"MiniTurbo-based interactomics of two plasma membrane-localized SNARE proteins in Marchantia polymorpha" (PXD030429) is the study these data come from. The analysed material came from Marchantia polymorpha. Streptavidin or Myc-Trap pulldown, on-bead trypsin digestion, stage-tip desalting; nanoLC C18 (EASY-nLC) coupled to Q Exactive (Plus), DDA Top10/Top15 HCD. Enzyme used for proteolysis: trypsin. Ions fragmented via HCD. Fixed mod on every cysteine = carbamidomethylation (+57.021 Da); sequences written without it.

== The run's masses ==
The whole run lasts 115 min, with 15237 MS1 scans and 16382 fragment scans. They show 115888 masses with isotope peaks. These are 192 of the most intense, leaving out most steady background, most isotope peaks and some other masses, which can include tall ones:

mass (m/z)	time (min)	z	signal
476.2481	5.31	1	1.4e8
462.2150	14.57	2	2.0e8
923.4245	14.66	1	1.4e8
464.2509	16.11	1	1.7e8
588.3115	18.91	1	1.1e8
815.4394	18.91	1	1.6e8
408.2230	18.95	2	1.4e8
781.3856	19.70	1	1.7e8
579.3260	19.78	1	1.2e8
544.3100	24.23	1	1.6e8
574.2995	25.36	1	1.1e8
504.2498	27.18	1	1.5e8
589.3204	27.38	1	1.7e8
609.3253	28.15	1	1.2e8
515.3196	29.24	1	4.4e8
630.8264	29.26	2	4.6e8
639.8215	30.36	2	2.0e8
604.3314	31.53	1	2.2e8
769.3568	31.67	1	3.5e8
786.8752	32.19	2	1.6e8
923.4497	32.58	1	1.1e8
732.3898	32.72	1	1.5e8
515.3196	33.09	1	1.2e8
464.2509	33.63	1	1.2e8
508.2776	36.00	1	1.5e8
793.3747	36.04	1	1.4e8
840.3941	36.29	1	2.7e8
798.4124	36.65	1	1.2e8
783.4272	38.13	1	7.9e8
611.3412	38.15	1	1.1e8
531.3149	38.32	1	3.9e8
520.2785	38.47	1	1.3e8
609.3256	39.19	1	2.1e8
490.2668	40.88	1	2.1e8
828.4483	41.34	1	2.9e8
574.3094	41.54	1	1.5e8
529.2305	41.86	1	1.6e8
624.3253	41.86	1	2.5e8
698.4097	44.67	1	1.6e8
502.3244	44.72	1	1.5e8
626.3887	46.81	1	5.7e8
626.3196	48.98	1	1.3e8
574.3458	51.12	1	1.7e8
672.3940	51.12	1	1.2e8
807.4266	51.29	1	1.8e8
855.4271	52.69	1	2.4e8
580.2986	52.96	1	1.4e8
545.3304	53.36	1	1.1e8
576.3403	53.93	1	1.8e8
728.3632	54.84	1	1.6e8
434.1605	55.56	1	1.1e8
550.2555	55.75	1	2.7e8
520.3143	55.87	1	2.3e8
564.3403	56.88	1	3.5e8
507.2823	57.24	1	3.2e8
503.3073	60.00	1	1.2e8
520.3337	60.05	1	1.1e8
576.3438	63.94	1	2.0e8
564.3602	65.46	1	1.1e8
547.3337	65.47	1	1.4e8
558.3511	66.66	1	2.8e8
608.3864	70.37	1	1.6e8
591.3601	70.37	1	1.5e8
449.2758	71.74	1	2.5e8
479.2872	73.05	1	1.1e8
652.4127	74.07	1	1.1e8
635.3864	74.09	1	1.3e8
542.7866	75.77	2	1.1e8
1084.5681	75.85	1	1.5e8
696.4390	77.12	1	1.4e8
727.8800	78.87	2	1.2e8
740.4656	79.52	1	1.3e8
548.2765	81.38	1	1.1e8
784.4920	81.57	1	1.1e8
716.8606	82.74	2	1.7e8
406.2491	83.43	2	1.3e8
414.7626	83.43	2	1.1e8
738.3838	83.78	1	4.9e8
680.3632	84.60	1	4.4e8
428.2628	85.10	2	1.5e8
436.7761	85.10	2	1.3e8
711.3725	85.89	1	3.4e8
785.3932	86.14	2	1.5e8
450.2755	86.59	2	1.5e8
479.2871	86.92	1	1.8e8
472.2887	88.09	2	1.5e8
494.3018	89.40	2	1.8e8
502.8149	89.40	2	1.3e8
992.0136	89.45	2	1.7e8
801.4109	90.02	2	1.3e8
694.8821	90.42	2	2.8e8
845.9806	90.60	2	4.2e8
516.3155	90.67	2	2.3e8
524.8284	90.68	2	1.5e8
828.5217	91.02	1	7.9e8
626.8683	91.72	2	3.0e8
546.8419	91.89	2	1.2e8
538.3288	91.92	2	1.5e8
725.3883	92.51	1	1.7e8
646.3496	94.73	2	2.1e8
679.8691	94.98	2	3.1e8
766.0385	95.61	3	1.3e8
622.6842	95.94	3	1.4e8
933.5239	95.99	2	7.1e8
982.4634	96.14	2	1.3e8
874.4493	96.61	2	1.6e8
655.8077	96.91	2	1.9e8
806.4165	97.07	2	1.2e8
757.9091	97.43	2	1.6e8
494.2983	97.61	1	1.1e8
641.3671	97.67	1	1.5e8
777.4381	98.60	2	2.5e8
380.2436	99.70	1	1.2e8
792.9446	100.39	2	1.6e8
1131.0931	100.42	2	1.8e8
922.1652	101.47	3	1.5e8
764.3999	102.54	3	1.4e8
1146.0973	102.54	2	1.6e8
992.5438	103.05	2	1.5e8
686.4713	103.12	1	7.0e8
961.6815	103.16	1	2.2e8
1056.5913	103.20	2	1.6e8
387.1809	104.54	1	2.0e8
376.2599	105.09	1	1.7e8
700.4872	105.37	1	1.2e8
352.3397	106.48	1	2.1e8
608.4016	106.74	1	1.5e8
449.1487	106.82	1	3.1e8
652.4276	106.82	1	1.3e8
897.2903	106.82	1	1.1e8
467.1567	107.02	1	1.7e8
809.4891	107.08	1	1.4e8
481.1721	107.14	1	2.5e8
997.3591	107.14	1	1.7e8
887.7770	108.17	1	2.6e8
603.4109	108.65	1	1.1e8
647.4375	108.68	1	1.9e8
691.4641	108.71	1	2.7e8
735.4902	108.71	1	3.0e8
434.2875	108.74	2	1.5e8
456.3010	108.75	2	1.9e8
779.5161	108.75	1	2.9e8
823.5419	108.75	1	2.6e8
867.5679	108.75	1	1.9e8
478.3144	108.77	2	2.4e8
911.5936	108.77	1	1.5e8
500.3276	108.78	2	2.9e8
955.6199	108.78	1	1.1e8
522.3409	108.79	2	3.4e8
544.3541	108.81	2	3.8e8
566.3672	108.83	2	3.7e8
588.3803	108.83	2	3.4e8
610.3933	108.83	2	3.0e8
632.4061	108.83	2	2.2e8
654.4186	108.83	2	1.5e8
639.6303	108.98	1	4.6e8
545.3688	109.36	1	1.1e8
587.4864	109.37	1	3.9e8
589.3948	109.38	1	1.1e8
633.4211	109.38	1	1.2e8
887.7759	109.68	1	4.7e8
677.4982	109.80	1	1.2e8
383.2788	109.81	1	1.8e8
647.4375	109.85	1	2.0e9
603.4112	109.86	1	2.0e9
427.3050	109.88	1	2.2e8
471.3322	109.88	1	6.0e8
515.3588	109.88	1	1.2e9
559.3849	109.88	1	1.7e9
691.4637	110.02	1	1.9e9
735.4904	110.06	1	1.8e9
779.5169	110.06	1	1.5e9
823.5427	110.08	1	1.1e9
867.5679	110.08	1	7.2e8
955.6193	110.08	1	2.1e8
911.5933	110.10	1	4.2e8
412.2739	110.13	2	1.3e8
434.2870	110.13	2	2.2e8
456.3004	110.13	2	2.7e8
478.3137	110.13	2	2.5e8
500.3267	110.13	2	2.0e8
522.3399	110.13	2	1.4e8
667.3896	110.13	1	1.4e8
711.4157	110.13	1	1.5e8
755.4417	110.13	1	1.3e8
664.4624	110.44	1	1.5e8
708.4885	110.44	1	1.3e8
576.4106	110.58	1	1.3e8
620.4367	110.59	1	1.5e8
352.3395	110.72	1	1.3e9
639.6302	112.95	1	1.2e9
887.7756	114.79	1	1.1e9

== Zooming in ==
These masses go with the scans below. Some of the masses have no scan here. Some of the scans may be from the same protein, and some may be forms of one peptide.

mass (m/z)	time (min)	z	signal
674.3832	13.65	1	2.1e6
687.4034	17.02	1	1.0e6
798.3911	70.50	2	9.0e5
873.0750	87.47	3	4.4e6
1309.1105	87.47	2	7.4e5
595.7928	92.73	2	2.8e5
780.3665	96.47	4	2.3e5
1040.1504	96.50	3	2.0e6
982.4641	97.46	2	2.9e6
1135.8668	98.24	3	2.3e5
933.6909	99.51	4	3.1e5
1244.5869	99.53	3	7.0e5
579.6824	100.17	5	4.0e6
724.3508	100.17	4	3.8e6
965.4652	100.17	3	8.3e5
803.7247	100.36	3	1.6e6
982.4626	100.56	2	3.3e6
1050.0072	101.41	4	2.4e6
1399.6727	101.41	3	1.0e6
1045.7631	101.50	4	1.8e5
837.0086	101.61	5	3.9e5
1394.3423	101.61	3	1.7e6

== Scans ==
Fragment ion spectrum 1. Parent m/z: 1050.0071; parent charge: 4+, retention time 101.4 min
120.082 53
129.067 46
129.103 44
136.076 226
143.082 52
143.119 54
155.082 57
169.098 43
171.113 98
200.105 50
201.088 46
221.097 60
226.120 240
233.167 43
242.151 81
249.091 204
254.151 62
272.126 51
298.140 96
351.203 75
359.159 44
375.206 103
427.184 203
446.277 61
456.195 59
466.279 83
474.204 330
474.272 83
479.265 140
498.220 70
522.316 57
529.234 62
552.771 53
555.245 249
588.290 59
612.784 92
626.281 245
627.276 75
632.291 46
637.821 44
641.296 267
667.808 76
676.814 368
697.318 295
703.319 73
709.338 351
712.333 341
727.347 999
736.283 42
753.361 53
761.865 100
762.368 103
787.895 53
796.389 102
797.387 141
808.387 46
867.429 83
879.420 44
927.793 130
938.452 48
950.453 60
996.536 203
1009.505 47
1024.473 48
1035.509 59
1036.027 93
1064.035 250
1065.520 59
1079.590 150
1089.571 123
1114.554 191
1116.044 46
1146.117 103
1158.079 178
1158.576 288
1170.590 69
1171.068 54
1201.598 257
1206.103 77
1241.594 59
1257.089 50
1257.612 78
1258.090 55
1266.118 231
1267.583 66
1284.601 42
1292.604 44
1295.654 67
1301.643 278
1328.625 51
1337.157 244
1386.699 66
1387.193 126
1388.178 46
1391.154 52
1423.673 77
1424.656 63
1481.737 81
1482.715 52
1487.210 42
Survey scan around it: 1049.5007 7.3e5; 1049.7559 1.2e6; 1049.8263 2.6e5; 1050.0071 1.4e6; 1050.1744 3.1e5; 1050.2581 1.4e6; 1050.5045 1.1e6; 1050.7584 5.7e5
Rank 1: M(ox)TPQPGVPAEEAGAAVAAESSTGTWTTVWTDGLTNLDRYK via the M+2 peak
Match probability: 0.90
Source protein: Ribulose bisphosphate carboxylase large chain (rbcL, X2KVH6)
Annotated peaks:
| m/z | ion |
|---|---|
| 466.28 | y3 +RYK |
| 1079.59 | y9 |
| 1295.65 | y11 +TD |
| 1481.74 | y12 +W |
| 1035.51 | y17 2+ |
| 1064.04 | y18 2+ +G |
| 1114.55 | y19 2+ +T |
| 1158.08 | y20 2+ +S |
| 1201.60 | y21 2+ +S |
| 1266.12 | y22 2+ +E |
| 1301.64 | y23 2+ +A |
| 1337.16 | y24 2+ +A |
| 1386.70 | y25 2+ +V |
| 249.09 | b2 +M(ox)T |
| 474.20 | b4 +PQ |
| 727.35 | b7 +PGV |
| 1024.47 | b10 +PAE |
| 1423.67 | b15 |
| 129.10 | y1-H2O |
| 1257.09 | y22-H2O 2+ |
| 1257.61 | y22-NH3 2+ |
| 1292.60 | y23-H2O 2+ |
| 1328.63 | y24-NH3 2+ |
| 456.20 | b4-H2O |
| 709.34 | b7-H2O |
| 221.10 | a2 |
| 200.11 | int(AGA) |
| 242.15 | int(AAV) |
| 254.15 | int(PGV) |
| 272.13 | int(AAE) |
| 298.14 | int(PAE) |
| 351.20 | int(PGVP) |
| 359.16 | int(AAES) |
| 427.18 | int(PAEE) |
| 479.27 | int(PQPGV) |
| 498.22 | int(PAEEA) |
| 555.25 | int(PAEEAG) |
| 136.08 | imm Y |
| 1158.58 | y20 2+ 13C |
| 1387.19 | y25 2+ 13C |

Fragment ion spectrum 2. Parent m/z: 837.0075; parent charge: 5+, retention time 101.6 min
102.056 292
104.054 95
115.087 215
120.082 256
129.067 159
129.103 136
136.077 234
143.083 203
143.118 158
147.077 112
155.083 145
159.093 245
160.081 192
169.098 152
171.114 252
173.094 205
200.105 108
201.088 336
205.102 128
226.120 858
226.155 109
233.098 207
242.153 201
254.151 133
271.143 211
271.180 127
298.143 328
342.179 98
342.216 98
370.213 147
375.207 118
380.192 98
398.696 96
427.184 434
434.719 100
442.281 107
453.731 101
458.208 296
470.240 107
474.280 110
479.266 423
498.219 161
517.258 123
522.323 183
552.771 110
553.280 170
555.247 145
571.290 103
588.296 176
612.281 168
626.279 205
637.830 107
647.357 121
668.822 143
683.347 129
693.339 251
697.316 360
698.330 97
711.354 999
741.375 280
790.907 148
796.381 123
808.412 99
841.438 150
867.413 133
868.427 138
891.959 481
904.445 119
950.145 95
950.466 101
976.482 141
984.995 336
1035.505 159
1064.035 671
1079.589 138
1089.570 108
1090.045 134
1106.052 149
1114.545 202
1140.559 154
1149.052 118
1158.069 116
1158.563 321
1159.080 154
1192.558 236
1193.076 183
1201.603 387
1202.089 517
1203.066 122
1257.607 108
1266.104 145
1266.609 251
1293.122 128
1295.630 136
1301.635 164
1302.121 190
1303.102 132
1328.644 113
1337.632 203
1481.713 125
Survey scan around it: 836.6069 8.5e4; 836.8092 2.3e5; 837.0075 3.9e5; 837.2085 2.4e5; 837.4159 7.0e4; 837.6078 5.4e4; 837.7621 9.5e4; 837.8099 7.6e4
Rank 1: MTPQPGVPAEEAGAAVAAESSTGTWTTVWTDGLTNLDRYK via the M+2 peak
Match probability: 0.90
Source protein: Ribulose bisphosphate carboxylase large chain (rbcL, X2KVH6)
Annotated peaks:
| m/z | ion |
|---|---|
| 1079.59 | y9 |
| 1481.71 | y12 +WTD |
| 741.38 | y12 2+ |
| 790.91 | y13 2+ +V |
| 841.44 | y14 2+ +T |
| 891.96 | y15 2+ +T |
| 985.00 | y16 2+ +W |
| 1035.51 | y17 2+ +T |
| 1064.04 | y18 2+ +G |
| 1114.55 | y19 2+ +T |
| 1158.07 | y20 2+ +S |
| 1201.60 | y21 2+ +S |
| 1266.10 | y22 2+ +E |
| 1301.64 | y23 2+ +A |
| 233.10 | b2 +MT |
| 458.21 | b4 +PQ |
| 612.28 | b6 +PG |
| 711.35 | b7 +V |
| 808.41 | b8 +P |
| 129.10 | y1-H2O |
| 147.08 | y2-NH3 2+ |
| 976.48 | y16-NH3 2+ |
| 1106.05 | y19-NH3 2+ |
| 1149.05 | y20-H2O 2+ |
| 1192.56 | y21-H2O 2+ |
| 1193.08 | y21-NH3 2+ |
| 1257.61 | y22-NH3 2+ |
| 1293.12 | y23-NH3 2+ |
| 1328.64 | y24-NH3 2+ |
| 693.34 | b7-H2O |
| 205.10 | a2 |
| 200.11 | int(AGA) |
| 254.15 | int(PGV) |
| 271.14 | int(AGAA) |
| 298.14 | int(PAE) |
| 380.19 | int(PQPG) |
| 427.18 | int(PAEE) |
| 479.27 | int(PQPGV) |
| 498.22 | int(PAEEA) |
| 102.06 | imm E |
| 104.05 | imm M |
| 136.08 | imm Y |
| 159.09 | imm W |
| 1158.56 | y20 2+ 13C |
| 1266.61 | y22 2+ 13C |

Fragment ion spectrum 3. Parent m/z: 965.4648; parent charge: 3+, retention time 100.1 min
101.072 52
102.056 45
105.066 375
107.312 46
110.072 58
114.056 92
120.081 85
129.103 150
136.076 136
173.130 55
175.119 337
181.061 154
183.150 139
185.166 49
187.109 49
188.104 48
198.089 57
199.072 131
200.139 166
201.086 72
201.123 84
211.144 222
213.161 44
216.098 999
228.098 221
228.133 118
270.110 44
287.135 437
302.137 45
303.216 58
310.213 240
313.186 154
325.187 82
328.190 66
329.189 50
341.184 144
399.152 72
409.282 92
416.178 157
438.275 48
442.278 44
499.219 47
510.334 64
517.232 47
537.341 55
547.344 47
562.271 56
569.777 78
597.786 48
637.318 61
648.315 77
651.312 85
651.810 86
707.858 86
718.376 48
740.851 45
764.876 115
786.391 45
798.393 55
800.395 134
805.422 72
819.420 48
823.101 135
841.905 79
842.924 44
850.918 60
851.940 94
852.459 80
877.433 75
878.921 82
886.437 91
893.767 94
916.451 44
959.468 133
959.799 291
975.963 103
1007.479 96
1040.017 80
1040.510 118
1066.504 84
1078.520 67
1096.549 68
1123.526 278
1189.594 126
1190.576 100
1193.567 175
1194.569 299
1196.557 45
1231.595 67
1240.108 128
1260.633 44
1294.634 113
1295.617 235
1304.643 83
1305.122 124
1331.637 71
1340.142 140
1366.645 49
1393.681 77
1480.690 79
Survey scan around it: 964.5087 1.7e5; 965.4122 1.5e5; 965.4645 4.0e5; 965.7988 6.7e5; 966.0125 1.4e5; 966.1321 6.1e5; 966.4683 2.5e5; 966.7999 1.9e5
Rank 1: SQAETGEIKGHYLNATAGTCEEMLKR
Match probability: 0.99
Source protein: Ribulose bisphosphate carboxylase large chain (rbcL, X2KVH6)
Annotated peaks:
| m/z | ion |
|---|---|
| 175.12 | y1 +R |
| 303.22 | y2 +K |
| 547.34 | y4 +ML |
| 805.42 | y6 +EE |
| 1066.50 | y8 +TC |
| 1123.53 | y9 +G |
| 562.27 | y9 2+ |
| 1194.57 | y10 +A |
| 597.79 | y10 2+ |
| 1295.62 | y11 +T |
| 648.32 | y11 2+ |
| 1366.65 | y12 +A |
| 1480.69 | y13 +N |
| 740.85 | y13 2+ |
| 878.92 | y15 2+ +YL |
| 975.96 | y17 2+ +GH |
| 1040.02 | y18 2+ +K |
| 1096.55 | y19 2+ +I |
| 1189.59 | y21 2+ +GE |
| 1240.11 | y22 2+ +T |
| 1304.64 | y23 2+ +E |
| 1340.14 | y24 2+ +A |
| 893.77 | y24 3+ |
| 216.10 | b2 +SQ |
| 287.14 | b3 +A |
| 416.18 | b4 +E |
| 517.23 | b5 +T |
| 569.78 | b11 2+ |
| 651.31 | b12 2+ +Y |
| 707.86 | b13 2+ +L |
| 764.88 | b14 2+ +N |
| 800.40 | b15 2+ +A |
| 850.92 | b16 2+ +T |
| 886.44 | b17 2+ +A |
| 200.14 | y3-NH3 2+ |
| 1231.60 | y22-NH3 2+ |
| 1331.64 | y24-NH3 2+ |
| 198.09 | b2-H2O |
| 199.07 | b2-NH3 |
| 270.11 | b3-NH3 |
| 399.15 | b4-NH3 |
| 499.22 | b5-H2O |
| 841.91 | b16-H2O 2+ |
| 877.43 | b17-H2O 2+ |
| 188.10 | a2 |
| 959.47 | precursor-H2O 3+ |
| 959.80 | precursor-NH3 3+ |
| 201.09 | int(AE) |
| 228.13 | int(LN) |
| 302.14 | int(AET) |
| 101.07 | imm Q |
| 102.06 | imm E |
| 110.07 | imm H |
| 136.08 | imm Y |
| 651.81 | b12 2+ 13C |
| 1040.51 | y18 2+ 13C |

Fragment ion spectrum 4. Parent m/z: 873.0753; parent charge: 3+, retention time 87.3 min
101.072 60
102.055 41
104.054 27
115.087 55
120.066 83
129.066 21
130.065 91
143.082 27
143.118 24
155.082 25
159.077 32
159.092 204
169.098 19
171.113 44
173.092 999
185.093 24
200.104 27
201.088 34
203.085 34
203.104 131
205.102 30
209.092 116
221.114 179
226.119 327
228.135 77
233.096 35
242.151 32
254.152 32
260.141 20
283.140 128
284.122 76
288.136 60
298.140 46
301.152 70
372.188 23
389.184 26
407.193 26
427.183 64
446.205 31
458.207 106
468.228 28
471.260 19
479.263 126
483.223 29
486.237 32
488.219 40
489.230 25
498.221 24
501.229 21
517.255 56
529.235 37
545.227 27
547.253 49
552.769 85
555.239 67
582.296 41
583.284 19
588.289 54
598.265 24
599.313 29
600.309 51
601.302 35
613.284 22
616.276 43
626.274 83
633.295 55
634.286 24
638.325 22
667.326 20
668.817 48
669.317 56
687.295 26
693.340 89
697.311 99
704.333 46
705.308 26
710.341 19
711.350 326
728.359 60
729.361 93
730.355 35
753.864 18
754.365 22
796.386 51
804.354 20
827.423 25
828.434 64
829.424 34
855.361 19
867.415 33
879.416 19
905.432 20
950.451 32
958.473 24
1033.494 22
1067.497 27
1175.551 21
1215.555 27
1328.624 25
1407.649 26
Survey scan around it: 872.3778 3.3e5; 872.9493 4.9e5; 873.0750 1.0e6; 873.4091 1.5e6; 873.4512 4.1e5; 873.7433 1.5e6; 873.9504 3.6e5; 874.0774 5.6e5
Rank 1: MTPQPGVPAEEAGAAVAAESSTGTWTT
Match probability: 0.90
Source protein: Ribulose bisphosphate carboxylase large chain (rbcL, X2KVH6)
Annotated peaks:
| m/z | ion |
|---|---|
| 120.07 | y1 +T |
| 221.11 | y2 +T |
| 407.19 | y3 +W |
| 233.10 | b2 +MT |
| 458.21 | b4 +PQ |
| 711.35 | b7 +PGV |
| 1407.65 | b15 |
| 102.06 | y1-H2O |
| 203.10 | y2-H2O |
| 389.18 | y3-H2O |
| 547.25 | y5-H2O |
| 693.34 | b7-H2O |
| 205.10 | a2 |
| 200.10 | int(AGA) |
| 242.15 | int(AAV) |
| 254.15 | int(PGV) |
| 283.14 | int(QPG) |
| 298.14 | int(PAE) |
| 427.18 | int(PAEE) |
| 446.21 | int(TGTW) |
| 479.26 | int(PQPGV) |
| 498.22 | int(PAEEA) |
| 555.24 | int(PAEEAG) |
| 101.07 | imm Q |
| 104.05 | imm M |
| 159.09 | imm W |

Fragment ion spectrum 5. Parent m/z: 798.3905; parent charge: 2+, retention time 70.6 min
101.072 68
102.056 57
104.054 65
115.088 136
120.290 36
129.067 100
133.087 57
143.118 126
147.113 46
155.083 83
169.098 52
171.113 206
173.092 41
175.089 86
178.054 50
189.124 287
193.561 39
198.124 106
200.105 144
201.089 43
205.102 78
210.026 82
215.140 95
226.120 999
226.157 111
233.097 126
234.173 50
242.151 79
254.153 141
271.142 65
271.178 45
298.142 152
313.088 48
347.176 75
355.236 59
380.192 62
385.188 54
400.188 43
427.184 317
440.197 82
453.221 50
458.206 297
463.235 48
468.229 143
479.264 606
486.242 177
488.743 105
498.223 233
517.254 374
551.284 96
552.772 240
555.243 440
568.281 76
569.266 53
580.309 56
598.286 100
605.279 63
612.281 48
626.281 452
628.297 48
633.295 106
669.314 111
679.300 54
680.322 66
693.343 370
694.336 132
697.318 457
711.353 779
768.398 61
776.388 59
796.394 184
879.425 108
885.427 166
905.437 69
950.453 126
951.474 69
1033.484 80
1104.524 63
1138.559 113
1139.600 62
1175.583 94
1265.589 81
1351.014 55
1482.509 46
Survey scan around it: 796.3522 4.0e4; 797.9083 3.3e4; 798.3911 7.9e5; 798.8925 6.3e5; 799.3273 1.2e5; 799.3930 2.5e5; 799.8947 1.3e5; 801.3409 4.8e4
Compared with scan 4, the neutral mass is about 1021.44 Da lighter. Recurring here: scan 4's b2, b4 and b7.
Rank 1: MTPQPGVPAEEAGAAVA
Match probability: 0.90
Source protein: Ribulose bisphosphate carboxylase large chain (rbcL, X2KVH6)
Annotated peaks:
| m/z | ion |
|---|---|
| 189.12 | y2 +VA |
| 885.43 | y10 |
| 1138.56 | y13 +PGV |
| 233.10 | b2 +MT |
| 458.21 | b4 +PQ |
| 612.28 | b6 +PG |
| 711.35 | b7 +V |
| 879.43 | b9 +PA |
| 1265.59 | b13 |
| 171.11 | y2-H2O |
| 242.15 | y3-H2O |
| 440.20 | b4-H2O |
| 693.34 | b7-H2O |
| 694.34 | b7-NH3 |
| 205.10 | a2 |
| 200.11 | int(AGA) |
| 271.14 | int(AGAA) |
| 298.14 | int(PAE) |
| 380.19 | int(PQPG) |
| 427.18 | int(PAEE) |
| 479.26 | int(PQPGV) |
| 498.22 | int(PAEEA) |
| 551.28 | int(PGVPAE) |
| 555.24 | int(PAEEAG) |
| 101.07 | imm Q |
| 102.06 | imm E |
| 104.05 | imm M |

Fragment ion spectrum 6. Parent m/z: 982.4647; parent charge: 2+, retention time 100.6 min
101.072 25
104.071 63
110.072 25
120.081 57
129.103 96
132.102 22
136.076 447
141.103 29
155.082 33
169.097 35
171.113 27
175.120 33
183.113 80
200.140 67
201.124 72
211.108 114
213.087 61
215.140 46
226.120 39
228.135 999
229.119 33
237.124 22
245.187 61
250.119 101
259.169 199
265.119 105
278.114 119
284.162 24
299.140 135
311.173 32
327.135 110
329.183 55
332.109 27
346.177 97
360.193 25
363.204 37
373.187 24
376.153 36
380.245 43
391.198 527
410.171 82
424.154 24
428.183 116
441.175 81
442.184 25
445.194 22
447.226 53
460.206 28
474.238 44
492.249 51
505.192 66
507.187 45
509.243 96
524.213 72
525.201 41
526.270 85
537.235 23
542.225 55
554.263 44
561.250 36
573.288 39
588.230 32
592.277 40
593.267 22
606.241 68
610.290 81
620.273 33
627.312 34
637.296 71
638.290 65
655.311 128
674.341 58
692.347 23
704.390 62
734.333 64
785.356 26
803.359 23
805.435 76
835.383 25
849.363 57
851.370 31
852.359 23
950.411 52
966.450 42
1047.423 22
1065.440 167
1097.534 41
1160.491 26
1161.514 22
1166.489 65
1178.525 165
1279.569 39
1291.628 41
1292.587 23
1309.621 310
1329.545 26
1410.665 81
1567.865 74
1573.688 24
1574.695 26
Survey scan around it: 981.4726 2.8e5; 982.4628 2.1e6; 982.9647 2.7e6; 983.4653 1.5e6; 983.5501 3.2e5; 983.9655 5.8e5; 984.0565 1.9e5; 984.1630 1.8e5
Rank 1: LNYYTPDYETKDTDIL
Match probability: 0.99
Source protein: Ribulose bisphosphate carboxylase large chain (rbcL, X2KVH6)
Annotated peaks:
| m/z | ion |
|---|---|
| 132.10 | y1 +L |
| 245.19 | y2 +I |
| 704.39 | y6 |
| 805.44 | y7 +T |
| 1097.53 | y9 +YE |
| 1309.62 | y11 +PD |
| 1410.67 | y12 +T |
| 228.14 | b2 +LN |
| 391.20 | b3 +Y |
| 554.26 | b4 +Y |
| 655.31 | b5 +T |
| 1292.59 | y11-NH3 |
| 211.11 | b2-NH3 |
| 373.19 | b3-H2O |
| 537.24 | b4-NH3 |
| 637.30 | b5-H2O |
| 638.29 | b5-NH3 |
| 851.37 | b14-H2O 2+ |
| 200.14 | a2 |
| 363.20 | a3 |
| 526.27 | a4 |
| 627.31 | a5 |
| 201.12 | int(DI-CO) |
| 213.09 | int(PD) |
| 229.12 | int(DI) |
| 237.12 | int(YT-CO) |
| 250.12 | int(NY-CO) |
| 265.12 | int(YT) |
| 278.11 | int(NY) |
| 299.14 | int(YY-CO) |
| 327.14 | int(YY) |
| 332.11 | int(DTD) |
| 376.15 | int(PDY) |
| 410.17 | int(YYT-H2O) |
| 428.18 | int(YYT) |
| 441.18 | int(NYY) |
| 445.19 | int(DTDI) |
| 460.21 | int(KDTD) |
| 505.19 | int(PDYE) |
| 542.23 | int(NYYT) |
| 606.24 | int(PDYET) |
| 734.33 | int(PDYETK) |
| 136.08 | imm Y |

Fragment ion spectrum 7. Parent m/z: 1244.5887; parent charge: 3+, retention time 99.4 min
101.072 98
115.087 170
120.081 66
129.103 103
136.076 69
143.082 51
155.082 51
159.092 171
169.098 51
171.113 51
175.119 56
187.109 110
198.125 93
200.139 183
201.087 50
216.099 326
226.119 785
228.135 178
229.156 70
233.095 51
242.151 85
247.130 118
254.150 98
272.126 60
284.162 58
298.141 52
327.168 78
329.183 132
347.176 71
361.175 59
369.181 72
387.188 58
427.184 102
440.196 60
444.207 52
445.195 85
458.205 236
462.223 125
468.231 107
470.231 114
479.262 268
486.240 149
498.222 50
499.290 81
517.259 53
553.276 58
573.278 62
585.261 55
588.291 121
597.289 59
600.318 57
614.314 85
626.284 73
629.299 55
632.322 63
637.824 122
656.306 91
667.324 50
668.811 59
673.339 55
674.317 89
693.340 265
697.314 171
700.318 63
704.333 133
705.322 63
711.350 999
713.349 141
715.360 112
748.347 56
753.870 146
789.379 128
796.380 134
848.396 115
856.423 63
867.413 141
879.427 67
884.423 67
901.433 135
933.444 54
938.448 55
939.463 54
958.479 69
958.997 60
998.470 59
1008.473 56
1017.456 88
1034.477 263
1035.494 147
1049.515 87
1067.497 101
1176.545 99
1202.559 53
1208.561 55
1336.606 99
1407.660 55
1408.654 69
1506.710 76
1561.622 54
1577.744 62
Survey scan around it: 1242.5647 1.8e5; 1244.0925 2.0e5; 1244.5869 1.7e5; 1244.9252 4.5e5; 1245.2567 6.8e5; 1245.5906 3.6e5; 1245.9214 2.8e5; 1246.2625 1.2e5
Compared with scan 4, the neutral mass is about 1114.54 Da heavier. The peaks in common include that scan's b2, b4, b7 and b15.
Rank 1: MTPQPGVPAEEAGAAVAAESSTGTWTTVWTDGLTNLD
Match probability: 0.90
Source protein: Ribulose bisphosphate carboxylase large chain (rbcL, X2KVH6)
Annotated peaks:
| m/z | ion |
|---|---|
| 247.13 | y2 +LD |
| 361.18 | y3 +N |
| 462.22 | y4 +T |
| 632.32 | y6 +GL |
| 848.40 | y8 +TD |
| 1034.48 | y9 +W |
| 233.10 | b2 +MT |
| 458.21 | b4 +PQ |
| 711.35 | b7 +PGV |
| 879.43 | b9 +PA |
| 1008.47 | b10 +E |
| 1208.56 | b12 +EA |
| 1336.61 | b14 +GA |
| 1407.66 | b15 +A |
| 1506.71 | b16 +V |
| 1577.74 | b17 +A |
| 444.21 | y4-H2O |
| 445.20 | y4-NH3 |
| 614.31 | y6-H2O |
| 1017.46 | y9-NH3 |
| 440.20 | b4-H2O |
| 693.34 | b7-H2O |
| 242.15 | int(AAV) |
| 254.15 | int(PGV) |
| 298.14 | int(PAE) |
| 329.18 | int(LTN) |
| 387.19 | int(TDGL) |
| 427.18 | int(PAEE) |
| 479.26 | int(PQPGV) |
| 101.07 | imm Q |
| 159.09 | imm W |
| 1408.65 | b15 13C |

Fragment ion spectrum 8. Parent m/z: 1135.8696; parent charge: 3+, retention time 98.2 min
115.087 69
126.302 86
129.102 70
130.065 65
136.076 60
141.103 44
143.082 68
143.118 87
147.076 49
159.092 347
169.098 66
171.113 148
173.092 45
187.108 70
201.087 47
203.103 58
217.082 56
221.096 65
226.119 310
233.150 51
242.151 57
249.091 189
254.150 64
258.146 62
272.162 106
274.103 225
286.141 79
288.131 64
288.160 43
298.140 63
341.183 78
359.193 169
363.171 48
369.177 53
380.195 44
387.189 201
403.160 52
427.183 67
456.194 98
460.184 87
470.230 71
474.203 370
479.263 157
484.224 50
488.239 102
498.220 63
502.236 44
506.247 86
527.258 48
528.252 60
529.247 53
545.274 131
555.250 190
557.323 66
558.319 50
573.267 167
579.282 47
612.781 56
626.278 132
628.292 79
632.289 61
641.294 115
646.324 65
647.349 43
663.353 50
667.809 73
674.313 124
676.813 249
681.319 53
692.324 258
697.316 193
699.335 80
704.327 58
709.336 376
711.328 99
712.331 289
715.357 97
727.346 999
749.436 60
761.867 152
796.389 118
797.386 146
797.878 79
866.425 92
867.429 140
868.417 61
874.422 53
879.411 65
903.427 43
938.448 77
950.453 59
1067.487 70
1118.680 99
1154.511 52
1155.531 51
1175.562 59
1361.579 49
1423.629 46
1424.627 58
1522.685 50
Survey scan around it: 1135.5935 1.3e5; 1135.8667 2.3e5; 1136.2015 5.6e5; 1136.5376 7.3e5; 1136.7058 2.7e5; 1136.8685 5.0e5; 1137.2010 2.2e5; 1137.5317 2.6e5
Rank 1: M(ox)TPQPGVPAEEAGAAVAAESSTGTWTTVWTDGLT
Match probability: 0.60
Next best: anything else - 0.40
Source protein: Ribulose bisphosphate carboxylase large chain (rbcL, X2KVH6), if the peptide is right
Annotated peaks:
| m/z | ion |
|---|---|
| 233.15 | y2 +LT |
| 506.25 | y5 +TDG |
| 692.32 | y6 +W |
| 249.09 | b2 +M(ox)T |
| 474.20 | b4 +PQ |
| 727.35 | b7 +PGV |
| 272.16 | y3-H2O |
| 387.19 | y4-H2O |
| 488.24 | y5-H2O |
| 674.31 | y6-H2O |
| 456.19 | b4-H2O |
| 709.34 | b7-H2O |
| 221.10 | a2 |
| 242.15 | int(AAV) |
| 254.15 | int(PGV) |
| 274.10 | int(TDG) |
| 286.14 | int(DGL) |
| 298.14 | int(PAE) |
| 380.20 | int(PQPG) |
| 403.16 | int(WTD) |
| 427.18 | int(PAEE) |
| 460.18 | int(WTDG) |
| 479.26 | int(PQPGV) |
| 498.22 | int(PAEEA) |
| 159.09 | imm W |

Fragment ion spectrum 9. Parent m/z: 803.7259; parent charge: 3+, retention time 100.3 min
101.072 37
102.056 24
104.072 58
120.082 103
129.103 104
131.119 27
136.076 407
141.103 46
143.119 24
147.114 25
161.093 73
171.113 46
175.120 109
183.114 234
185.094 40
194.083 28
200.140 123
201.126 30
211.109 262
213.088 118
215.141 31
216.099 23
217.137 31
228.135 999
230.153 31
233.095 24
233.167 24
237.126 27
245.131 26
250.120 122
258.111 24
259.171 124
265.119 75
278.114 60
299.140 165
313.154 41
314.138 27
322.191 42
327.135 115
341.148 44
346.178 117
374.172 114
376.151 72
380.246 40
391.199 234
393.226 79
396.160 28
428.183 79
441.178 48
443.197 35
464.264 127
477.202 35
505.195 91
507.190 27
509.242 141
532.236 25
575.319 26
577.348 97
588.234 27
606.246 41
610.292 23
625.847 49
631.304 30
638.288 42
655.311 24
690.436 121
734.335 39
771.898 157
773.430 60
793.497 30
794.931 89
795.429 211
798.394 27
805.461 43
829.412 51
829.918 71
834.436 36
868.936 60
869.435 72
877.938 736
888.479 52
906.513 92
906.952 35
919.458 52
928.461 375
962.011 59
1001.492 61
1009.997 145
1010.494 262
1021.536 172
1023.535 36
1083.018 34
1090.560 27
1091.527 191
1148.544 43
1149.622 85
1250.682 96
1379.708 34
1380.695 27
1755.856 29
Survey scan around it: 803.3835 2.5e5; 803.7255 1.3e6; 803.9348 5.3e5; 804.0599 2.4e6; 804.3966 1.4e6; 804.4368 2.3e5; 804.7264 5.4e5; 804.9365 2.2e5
Against scan 6, this peptide measures about 445.24 Da heavier. Recurring here: that scan's b2, b3 and b5. Shifted by that mass: that scan's y1 to 577.35 (y5 here), y2 to 690.44 (y6 here), y6 to 1149.62 (y10 here), y7 to 1250.68 (y11 here).
Rank 1: LNYYTPDYETKDTDILAAFR
Match probability: 0.99
Source protein: Ribulose bisphosphate carboxylase large chain (rbcL, X2KVH6)
Annotated peaks:
| m/z | ion |
|---|---|
| 175.12 | y1 +R |
| 322.19 | y2 +F |
| 393.23 | y3 +A |
| 464.26 | y4 +A |
| 577.35 | y5 +L |
| 690.44 | y6 +I |
| 805.46 | y7 +D |
| 906.51 | y8 +T |
| 1021.54 | y9 +D |
| 1149.62 | y10 +K |
| 575.32 | y10 2+ |
| 1250.68 | y11 +T |
| 625.85 | y11 2+ |
| 771.90 | y13 2+ +YE |
| 829.41 | y14 2+ +D |
| 877.94 | y15 2+ +P |
| 928.46 | y16 2+ +T |
| 1010.00 | y17 2+ +Y |
| 1091.53 | y18 2+ +Y |
| 1148.54 | y19 2+ +N |
| 228.14 | b2 +LN |
| 391.20 | b3 +Y |
| 655.31 | b5 +YT |
| 868.94 | y15-H2O 2+ |
| 919.46 | y16-H2O 2+ |
| 1083.02 | y18-NH3 2+ |
| 211.11 | b2-NH3 |
| 374.17 | b3-NH3 |
| 638.29 | b5-NH3 |
| 200.14 | a2 |
| 185.09 | int(PD-CO) |
| 213.09 | int(PD) |
| 230.15 | int(TK) |
| 237.13 | int(YT-CO) |
| 250.12 | int(NY-CO) |
| 265.12 | int(YT) |
| 278.11 | int(NY) |
| 299.14 | int(YY-CO) |
| 314.14 | int(TPD) |
| 327.14 | int(YY) |
| 376.15 | int(PDY) |
| 428.18 | int(YYT) |
| 441.18 | int(NYY) |
| 477.20 | int(YTPD) |
| 505.20 | int(PDYE) |
| 606.25 | int(PDYET) |
| 734.34 | int(PDYETK) |
| 102.06 | imm E |
| 120.08 | imm F |
| 136.08 | imm Y |
| 829.92 | y14 2+ 13C |
| 869.44 | y15-H2O 2+ 13C |
| 1010.49 | y17 2+ 13C |

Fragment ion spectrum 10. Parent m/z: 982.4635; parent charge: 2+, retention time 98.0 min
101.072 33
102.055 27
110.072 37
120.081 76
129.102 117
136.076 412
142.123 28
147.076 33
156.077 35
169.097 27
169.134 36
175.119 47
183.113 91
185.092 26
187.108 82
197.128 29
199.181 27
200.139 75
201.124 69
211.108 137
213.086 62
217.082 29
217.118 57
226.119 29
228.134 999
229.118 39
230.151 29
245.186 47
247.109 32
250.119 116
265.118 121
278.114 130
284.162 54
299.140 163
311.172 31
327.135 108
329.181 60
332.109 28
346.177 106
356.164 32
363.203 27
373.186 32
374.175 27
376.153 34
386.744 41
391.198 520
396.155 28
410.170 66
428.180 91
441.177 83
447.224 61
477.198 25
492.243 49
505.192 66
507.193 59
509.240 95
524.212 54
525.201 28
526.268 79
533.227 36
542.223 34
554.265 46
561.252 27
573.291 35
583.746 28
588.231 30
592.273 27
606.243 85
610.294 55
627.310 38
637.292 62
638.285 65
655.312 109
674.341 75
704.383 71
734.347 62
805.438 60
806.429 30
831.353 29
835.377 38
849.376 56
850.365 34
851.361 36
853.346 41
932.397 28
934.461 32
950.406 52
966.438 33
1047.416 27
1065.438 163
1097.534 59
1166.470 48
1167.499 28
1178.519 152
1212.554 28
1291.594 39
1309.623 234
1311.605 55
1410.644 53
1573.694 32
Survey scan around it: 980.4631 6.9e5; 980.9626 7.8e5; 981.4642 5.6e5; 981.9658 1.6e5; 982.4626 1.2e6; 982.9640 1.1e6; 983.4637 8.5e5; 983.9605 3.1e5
Same precursor as scan 6, but 3 min earlier. Recurring here: scan 6's b4, b5, y2, y6, y7, y9, y11 and y12.
Rank 1: LNYYTPDYETKDTDIL
Match probability: 0.99
Source protein: Ribulose bisphosphate carboxylase large chain (rbcL, X2KVH6)
Annotated peaks:
| m/z | ion |
|---|---|
| 245.19 | y2 +IL |
| 704.38 | y6 |
| 805.44 | y7 +T |
| 934.46 | y8 +E |
| 1097.53 | y9 +Y |
| 1212.55 | y10 +D |
| 1309.62 | y11 +P |
| 1410.64 | y12 +T |
| 228.13 | b2 +LN |
| 391.20 | b3 +Y |
| 554.27 | b4 +Y |
| 655.31 | b5 +T |
| 1291.59 | y11-H2O |
| 211.11 | b2-NH3 |
| 373.19 | b3-H2O |
| 374.18 | b3-NH3 |
| 637.29 | b5-H2O |
| 638.29 | b5-NH3 |
| 734.35 | b6-H2O |
| 849.38 | b7-H2O |
| 850.37 | b7-NH3 |
| 851.36 | b14-H2O 2+ |
| 200.14 | a2 |
| 363.20 | a3 |
| 526.27 | a4 |
| 627.31 | a5 |
| 185.09 | int(PD-CO) |
| 201.12 | int(DI-CO) |
| 213.09 | int(PD) |
| 217.08 | int(DT) |
| 229.12 | int(DI) |
| 230.15 | int(TK) |
| 247.11 | int(YT-H2O) |
| 250.12 | int(NY-CO) |
| 265.12 | int(YT) |
| 278.11 | int(NY) |
| 299.14 | int(YY-CO) |
| 327.14 | int(YY) |
| 332.11 | int(DTD) |
| 376.15 | int(PDY) |
| 410.17 | int(YYT-H2O) |
| 428.18 | int(YYT) |
| 441.18 | int(NYY) |
| 477.20 | int(YTPD) |
| 505.19 | int(PDYE) |
| 542.22 | int(NYYT) |
| 606.24 | int(PDYET) |
| 102.06 | imm E |
| 136.08 | imm Y |

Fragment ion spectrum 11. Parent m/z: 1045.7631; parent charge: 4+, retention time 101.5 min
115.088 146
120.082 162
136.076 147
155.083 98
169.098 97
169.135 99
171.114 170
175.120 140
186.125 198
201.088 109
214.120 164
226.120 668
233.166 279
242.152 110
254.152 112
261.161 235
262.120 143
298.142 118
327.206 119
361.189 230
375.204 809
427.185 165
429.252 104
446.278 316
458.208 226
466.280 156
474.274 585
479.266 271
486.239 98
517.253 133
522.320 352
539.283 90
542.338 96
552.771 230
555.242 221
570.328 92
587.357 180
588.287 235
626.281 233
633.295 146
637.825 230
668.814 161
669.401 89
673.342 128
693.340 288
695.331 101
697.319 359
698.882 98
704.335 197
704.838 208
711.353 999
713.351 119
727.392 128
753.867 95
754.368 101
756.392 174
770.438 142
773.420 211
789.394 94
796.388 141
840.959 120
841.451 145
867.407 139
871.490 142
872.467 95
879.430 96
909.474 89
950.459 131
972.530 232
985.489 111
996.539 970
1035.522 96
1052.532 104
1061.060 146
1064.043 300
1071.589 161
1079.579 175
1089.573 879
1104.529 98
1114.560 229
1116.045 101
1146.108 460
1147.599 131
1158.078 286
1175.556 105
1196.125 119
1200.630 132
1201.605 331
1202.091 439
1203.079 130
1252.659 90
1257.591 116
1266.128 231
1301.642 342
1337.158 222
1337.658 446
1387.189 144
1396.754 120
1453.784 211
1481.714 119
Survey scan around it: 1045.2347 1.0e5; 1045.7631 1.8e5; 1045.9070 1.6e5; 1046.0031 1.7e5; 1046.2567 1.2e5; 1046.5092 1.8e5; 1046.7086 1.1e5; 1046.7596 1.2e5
Rank 1: MTPQPGVPAEEAGAAVAAESSTGTWTTVWTDGLTNLDRYK via the M+1 peak
Match probability: 0.90
Source protein: Ribulose bisphosphate carboxylase large chain (rbcL, X2KVH6)
Annotated peaks:
| m/z | ion |
|---|---|
| 466.28 | y3 +RYK |
| 909.47 | y7 |
| 1079.58 | y9 +GL |
| 1481.71 | y12 +WTD |
| 841.45 | y14 2+ +TV |
| 1035.52 | y17 2+ +TWT |
| 1064.04 | y18 2+ +G |
| 1114.56 | y19 2+ +T |
| 1158.08 | y20 2+ +S |
| 1201.61 | y21 2+ +S |
| 1266.13 | y22 2+ +E |
| 1301.64 | y23 2+ +A |
| 1337.16 | y24 2+ +A |
| 458.21 | b4 |
| 711.35 | b7 +PGV |
| 879.43 | b9 +PA |
| 1257.59 | y22-NH3 2+ |
| 693.34 | b7-H2O |
| 242.15 | int(AAV) |
| 254.15 | int(PGV) |
| 298.14 | int(PAE) |
| 427.19 | int(PAEE) |
| 479.27 | int(PQPGV) |
| 555.24 | int(PAEEAG) |
| 136.08 | imm Y |
| 1337.66 | y24 2+ 13C |

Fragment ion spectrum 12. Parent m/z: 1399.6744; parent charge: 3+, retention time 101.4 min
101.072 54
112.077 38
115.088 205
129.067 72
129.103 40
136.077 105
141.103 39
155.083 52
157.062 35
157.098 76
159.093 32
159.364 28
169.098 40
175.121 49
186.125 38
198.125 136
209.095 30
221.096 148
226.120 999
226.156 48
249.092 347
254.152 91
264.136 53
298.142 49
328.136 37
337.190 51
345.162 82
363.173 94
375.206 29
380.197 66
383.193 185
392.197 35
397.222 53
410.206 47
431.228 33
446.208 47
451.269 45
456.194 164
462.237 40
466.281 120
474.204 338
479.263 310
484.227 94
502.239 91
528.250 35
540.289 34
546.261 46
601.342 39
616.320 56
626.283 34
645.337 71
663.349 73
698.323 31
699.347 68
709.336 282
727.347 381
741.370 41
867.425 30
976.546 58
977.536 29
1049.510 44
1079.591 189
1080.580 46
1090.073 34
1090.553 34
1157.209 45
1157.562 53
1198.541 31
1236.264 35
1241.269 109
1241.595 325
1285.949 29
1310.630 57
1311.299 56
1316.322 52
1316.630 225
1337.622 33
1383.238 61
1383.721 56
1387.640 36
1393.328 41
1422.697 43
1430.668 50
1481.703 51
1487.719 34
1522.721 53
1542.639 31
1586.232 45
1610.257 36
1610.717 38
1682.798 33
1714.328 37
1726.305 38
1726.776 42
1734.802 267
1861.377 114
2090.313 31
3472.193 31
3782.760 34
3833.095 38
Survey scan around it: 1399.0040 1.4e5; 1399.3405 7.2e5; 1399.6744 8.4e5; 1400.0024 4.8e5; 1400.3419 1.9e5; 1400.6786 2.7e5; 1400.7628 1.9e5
Rank 1: M(ox)TPQPGVPAEEAGAAVAAESSTGTWTTVWTDGLTNLDRYK via the M+2 peak
Match probability: 0.60
Next best: anything else - 0.40
Source protein: Ribulose bisphosphate carboxylase large chain (rbcL, X2KVH6), if the peptide is right
Annotated peaks:
| m/z | ion |
|---|---|
| 466.28 | y3 +RYK |
| 1079.59 | y9 |
| 540.29 | y9 2+ |
| 741.37 | y12 2+ +WTD |
| 1734.80 | y33 2+ |
| 1861.38 | y36 2+ +PGV |
| 249.09 | b2 +M(ox)T |
| 474.20 | b4 +PQ |
| 727.35 | b7 +PGV |
| 1522.72 | b16 |
| 129.10 | y1-H2O |
| 1726.31 | y33-NH3 2+ |
| 328.14 | b3-H2O |
| 410.21 | b4-CH4SO |
| 456.19 | b4-H2O |
| 663.35 | b7-CH4SO |
| 709.34 | b7-H2O |
| 221.10 | a2 |
| 446.21 | a4 |
| 699.35 | a7 |
| 1393.33 | precursor-NH3 3+ |
| 254.15 | int(PGV) |
| 298.14 | int(PAE) |
| 479.26 | int(PQPGV) |
| 101.07 | imm Q |
| 136.08 | imm Y |
| 159.09 | imm W |

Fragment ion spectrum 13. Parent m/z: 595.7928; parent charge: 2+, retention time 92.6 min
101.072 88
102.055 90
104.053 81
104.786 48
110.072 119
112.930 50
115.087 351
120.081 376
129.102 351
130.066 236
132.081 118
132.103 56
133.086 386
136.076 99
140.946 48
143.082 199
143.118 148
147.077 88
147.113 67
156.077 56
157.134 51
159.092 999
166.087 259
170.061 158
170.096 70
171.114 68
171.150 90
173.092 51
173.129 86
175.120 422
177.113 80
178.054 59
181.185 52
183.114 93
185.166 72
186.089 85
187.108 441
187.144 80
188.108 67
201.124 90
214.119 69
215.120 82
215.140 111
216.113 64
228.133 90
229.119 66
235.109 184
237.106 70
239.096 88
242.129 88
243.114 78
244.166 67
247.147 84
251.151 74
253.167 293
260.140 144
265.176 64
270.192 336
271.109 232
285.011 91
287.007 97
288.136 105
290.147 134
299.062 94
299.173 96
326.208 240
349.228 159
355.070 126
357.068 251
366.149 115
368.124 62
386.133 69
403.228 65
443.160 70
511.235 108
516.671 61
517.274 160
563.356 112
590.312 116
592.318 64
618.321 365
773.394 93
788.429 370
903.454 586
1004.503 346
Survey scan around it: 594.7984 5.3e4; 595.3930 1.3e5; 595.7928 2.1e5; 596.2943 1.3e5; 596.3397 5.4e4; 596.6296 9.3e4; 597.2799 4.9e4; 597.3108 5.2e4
Rank 1: WTDGLTNLDR
Match probability: 0.99
Source protein: Ribulose bisphosphate carboxylase large chain (rbcL, X2KVH6)
Annotated peaks:
| m/z | ion |
|---|---|
| 175.12 | y1 +R |
| 290.15 | y2 +D |
| 403.23 | y3 +L |
| 517.27 | y4 +N |
| 618.32 | y5 +T |
| 788.43 | y7 +GL |
| 903.45 | y8 +D |
| 1004.50 | y9 +T |
| 288.14 | b2 +WT |
| 260.14 | a2 |
| 159.09 | imm W |

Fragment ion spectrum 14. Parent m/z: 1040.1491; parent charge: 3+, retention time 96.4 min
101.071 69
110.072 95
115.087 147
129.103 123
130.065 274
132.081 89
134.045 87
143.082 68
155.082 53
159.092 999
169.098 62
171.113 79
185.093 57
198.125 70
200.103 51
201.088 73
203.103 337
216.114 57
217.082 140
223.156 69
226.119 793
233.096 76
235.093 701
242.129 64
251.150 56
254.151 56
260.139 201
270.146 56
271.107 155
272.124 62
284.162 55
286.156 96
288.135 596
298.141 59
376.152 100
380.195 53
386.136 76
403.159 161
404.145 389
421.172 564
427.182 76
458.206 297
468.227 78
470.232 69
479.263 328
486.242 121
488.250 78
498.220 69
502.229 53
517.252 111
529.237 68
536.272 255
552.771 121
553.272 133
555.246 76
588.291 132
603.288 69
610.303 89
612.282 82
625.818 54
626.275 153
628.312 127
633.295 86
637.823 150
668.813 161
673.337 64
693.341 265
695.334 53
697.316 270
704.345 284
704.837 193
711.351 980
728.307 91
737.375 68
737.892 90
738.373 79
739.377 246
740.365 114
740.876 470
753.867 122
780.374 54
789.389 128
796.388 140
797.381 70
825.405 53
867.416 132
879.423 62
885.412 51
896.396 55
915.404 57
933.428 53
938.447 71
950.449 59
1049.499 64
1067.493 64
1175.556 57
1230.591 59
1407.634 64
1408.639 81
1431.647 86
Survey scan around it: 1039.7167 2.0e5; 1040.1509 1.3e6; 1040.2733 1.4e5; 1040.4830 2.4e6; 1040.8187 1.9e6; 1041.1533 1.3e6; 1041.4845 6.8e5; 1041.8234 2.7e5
Compared with scan 4, the neutral mass is about 501.22 Da heavier. Recurring here: scan 4's b2, b4 and b7.
Rank 1: MTPQPGVPAEEAGAAVAAESSTGTWTTVWTD
Match probability: 0.90
Source protein: Ribulose bisphosphate carboxylase large chain (rbcL, X2KVH6)
Annotated peaks:
| m/z | ion |
|---|---|
| 134.05 | y1 +D |
| 235.09 | y2 +T |
| 421.17 | y3 +W |
| 233.10 | b2 +MT |
| 458.21 | b4 +PQ |
| 612.28 | b6 +PG |
| 711.35 | b7 +V |
| 217.08 | y2-H2O |
| 403.16 | y3-H2O |
| 502.23 | y4-H2O |
| 693.34 | b7-H2O |
| 200.10 | int(AGA) |
| 254.15 | int(PGV) |
| 272.12 | int(AAE) |
| 298.14 | int(PAE) |
| 380.20 | int(PQPG) |
| 427.18 | int(PAEE) |
| 479.26 | int(PQPGV) |
| 488.25 | int(WTTV) |
| 498.22 | int(PAEEA) |
| 101.07 | imm Q |
| 159.09 | imm W |

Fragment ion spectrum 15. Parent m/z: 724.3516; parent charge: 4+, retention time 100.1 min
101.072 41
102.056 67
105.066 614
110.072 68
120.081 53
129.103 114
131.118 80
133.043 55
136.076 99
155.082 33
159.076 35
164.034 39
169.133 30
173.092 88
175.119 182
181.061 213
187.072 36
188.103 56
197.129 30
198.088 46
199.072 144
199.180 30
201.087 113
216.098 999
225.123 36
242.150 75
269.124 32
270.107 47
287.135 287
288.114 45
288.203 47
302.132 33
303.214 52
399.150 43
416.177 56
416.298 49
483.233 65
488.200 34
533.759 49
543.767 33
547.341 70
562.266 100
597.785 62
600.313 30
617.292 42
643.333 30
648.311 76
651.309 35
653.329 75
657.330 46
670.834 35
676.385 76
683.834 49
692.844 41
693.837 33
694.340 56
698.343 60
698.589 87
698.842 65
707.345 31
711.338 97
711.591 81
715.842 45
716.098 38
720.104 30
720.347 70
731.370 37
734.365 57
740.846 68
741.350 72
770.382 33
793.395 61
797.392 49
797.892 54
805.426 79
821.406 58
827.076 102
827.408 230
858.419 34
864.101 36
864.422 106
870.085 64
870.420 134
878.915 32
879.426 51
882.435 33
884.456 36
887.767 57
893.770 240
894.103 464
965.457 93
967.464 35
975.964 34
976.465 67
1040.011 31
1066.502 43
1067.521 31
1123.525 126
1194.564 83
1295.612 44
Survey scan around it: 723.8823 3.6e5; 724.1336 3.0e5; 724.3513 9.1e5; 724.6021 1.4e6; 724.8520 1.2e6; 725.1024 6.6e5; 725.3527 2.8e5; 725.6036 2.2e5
The same neutral mass as scan 3, in a different charge state and at about the same time. The peaks in common include scan 3's y10 2+, y11, y11 2+, y13 2+, y15 2+, y17 2+, y18 2+ and y24 3+.
Rank 1: SQAETGEIKGHYLNATAGTCEEMLKR
Match probability: 0.99
Source protein: Ribulose bisphosphate carboxylase large chain (rbcL, X2KVH6)
Annotated peaks:
| m/z | ion |
|---|---|
| 175.12 | y1 +R |
| 303.21 | y2 +K |
| 416.30 | y3 +L |
| 547.34 | y4 +M |
| 676.39 | y5 +E |
| 805.43 | y6 +E |
| 965.46 | y7 +C |
| 483.23 | y7 2+ |
| 1066.50 | y8 +T |
| 533.76 | y8 2+ |
| 1123.53 | y9 +G |
| 562.27 | y9 2+ |
| 1194.56 | y10 +A |
| 597.79 | y10 2+ |
| 1295.61 | y11 +T |
| 648.31 | y11 2+ |
| 683.83 | y12 2+ +A |
| 740.85 | y13 2+ +N |
| 797.39 | y14 2+ +L |
| 878.92 | y15 2+ +Y |
| 975.96 | y17 2+ +GH |
| 1040.01 | y18 2+ +K |
| 731.37 | y19 3+ +I |
| 793.40 | y21 3+ +GE |
| 827.08 | y22 3+ +T |
| 870.09 | y23 3+ +E |
| 893.77 | y24 3+ +A |
| 216.10 | b2 +SQ |
| 287.14 | b3 +A |
| 416.18 | b4 +E |
| 651.31 | b12 2+ |
| 198.09 | b2-H2O |
| 199.07 | b2-NH3 |
| 269.12 | b3-H2O |
| 270.11 | b3-NH3 |
| 399.15 | b4-NH3 |
| 698.84 | b13-H2O 2+ |
| 188.10 | a2 |
| 155.08 | int(AT-H2O) |
| 159.08 | int(TG) |
| 173.09 | int(AT) |
| 187.07 | int(GE) |
| 201.09 | int(AE) |
| 101.07 | imm Q |
| 102.06 | imm E |
| 110.07 | imm H |
| 133.04 | imm C(cam) |
| 136.08 | imm Y |
| 741.35 | y13 2+ 13C |
| 797.89 | y14 2+ 13C |
| 827.41 | y22 3+ 13C |
| 870.42 | y23 3+ 13C |
| 894.10 | y24 3+ 13C |
| 976.47 | y17 2+ 13C |

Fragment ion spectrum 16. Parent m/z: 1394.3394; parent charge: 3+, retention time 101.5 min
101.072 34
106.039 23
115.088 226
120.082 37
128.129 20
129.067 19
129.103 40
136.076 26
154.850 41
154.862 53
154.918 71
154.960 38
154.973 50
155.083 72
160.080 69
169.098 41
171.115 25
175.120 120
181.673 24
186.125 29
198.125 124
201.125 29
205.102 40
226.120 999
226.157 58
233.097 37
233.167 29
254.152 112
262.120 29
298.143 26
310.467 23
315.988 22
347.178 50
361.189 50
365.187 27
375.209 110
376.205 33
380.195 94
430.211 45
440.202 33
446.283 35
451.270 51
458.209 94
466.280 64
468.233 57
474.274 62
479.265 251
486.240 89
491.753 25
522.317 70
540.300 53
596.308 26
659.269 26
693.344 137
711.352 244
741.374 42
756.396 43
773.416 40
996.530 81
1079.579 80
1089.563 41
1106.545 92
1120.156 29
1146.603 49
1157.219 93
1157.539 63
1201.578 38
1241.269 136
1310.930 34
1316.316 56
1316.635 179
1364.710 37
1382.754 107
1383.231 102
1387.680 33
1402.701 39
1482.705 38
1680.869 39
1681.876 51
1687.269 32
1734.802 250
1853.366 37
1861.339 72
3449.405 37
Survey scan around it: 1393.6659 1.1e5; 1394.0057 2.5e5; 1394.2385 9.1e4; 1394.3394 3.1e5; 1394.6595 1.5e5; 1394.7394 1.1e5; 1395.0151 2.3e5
Rank 1: MTPQPGVPAEEAGAAVAAESSTGTWTTVWTDGLTNLDRYK via the M+2 peak
Match probability: 0.60
Next best: anything else - 0.40
Source protein: Ribulose bisphosphate carboxylase large chain (rbcL, X2KVH6), if the peptide is right
Annotated peaks:
| m/z | ion |
|---|---|
| 466.28 | y3 +RYK |
| 1079.58 | y9 |
| 540.30 | y9 2+ |
| 741.37 | y12 2+ +WTD |
| 1681.88 | y14 +TV |
| 1201.58 | y21 2+ |
| 1316.32 | y38 3+ |
| 233.10 | b2 +MT |
| 458.21 | b4 +PQ |
| 711.35 | b7 +PGV |
| 129.10 | y1-H2O |
| 440.20 | b4-H2O |
| 693.34 | b7-H2O |
| 205.10 | a2 |
| 430.21 | a4 |
| 1387.68 | precursor-H2O 3+ |
| 101.07 | imm Q |
| 136.08 | imm Y |

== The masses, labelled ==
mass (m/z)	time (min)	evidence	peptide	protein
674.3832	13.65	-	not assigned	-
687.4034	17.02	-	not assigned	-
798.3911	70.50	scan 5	MTPQPGVPAEEAGAAVA	rbcL
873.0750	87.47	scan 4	MTPQPGVPAEEAGAAVAAESSTGTWTT	rbcL
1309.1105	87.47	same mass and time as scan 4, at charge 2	MTPQPGVPAEEAGAAVAAESSTGTWTT	rbcL
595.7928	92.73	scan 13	WTDGLTNLDR	rbcL
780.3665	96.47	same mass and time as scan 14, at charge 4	MTPQPGVPAEEAGAAVAAESSTGTWTTVWTD	rbcL
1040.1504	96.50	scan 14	MTPQPGVPAEEAGAAVAAESSTGTWTTVWTD	rbcL
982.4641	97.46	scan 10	LNYYTPDYETKDTDIL	rbcL
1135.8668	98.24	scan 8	M(ox)TPQPGVPAEEAGAAVAAESSTGTWTTVWTDGLT (uncertain)	rbcL, if the peptide is right
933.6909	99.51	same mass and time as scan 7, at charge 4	MTPQPGVPAEEAGAAVAAESSTGTWTTVWTDGLTNLD	rbcL
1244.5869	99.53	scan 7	MTPQPGVPAEEAGAAVAAESSTGTWTTVWTDGLTNLD	rbcL
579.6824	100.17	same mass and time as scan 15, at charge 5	SQAETGEIKGHYLNATAGTCEEMLKR	rbcL
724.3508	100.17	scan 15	SQAETGEIKGHYLNATAGTCEEMLKR	rbcL
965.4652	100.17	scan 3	SQAETGEIKGHYLNATAGTCEEMLKR	rbcL
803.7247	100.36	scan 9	LNYYTPDYETKDTDILAAFR	rbcL
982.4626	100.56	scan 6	LNYYTPDYETKDTDIL	rbcL
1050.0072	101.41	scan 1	M(ox)TPQPGVPAEEAGAAVAAESSTGTWTTVWTDGLTNLDRYK via the M+2 peak	rbcL
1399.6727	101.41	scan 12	M(ox)TPQPGVPAEEAGAAVAAESSTGTWTTVWTDGLTNLDRYK via the M+2 peak (uncertain)	rbcL, if the peptide is right
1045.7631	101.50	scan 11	MTPQPGVPAEEAGAAVAAESSTGTWTTVWTDGLTNLDRYK via the M+1 peak	rbcL
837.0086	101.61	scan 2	MTPQPGVPAEEAGAAVAAESSTGTWTTVWTDGLTNLDRYK via the M+2 peak	rbcL
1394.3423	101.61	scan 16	MTPQPGVPAEEAGAAVAAESSTGTWTTVWTDGLTNLDRYK via the M+2 peak (uncertain)	rbcL, if the peptide is right

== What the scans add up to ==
- Scans 1, 2, 3, 4, 5, 6, 7, 9, 10, 11, 13, 14 and 15: 9 peptides of Ribulose bisphosphate carboxylase large chain (rbcL, X2KVH6). These scans cover residues 22-81 and 228-253 of its 475 residues. Scans 8, 12 and 16 may belong here too.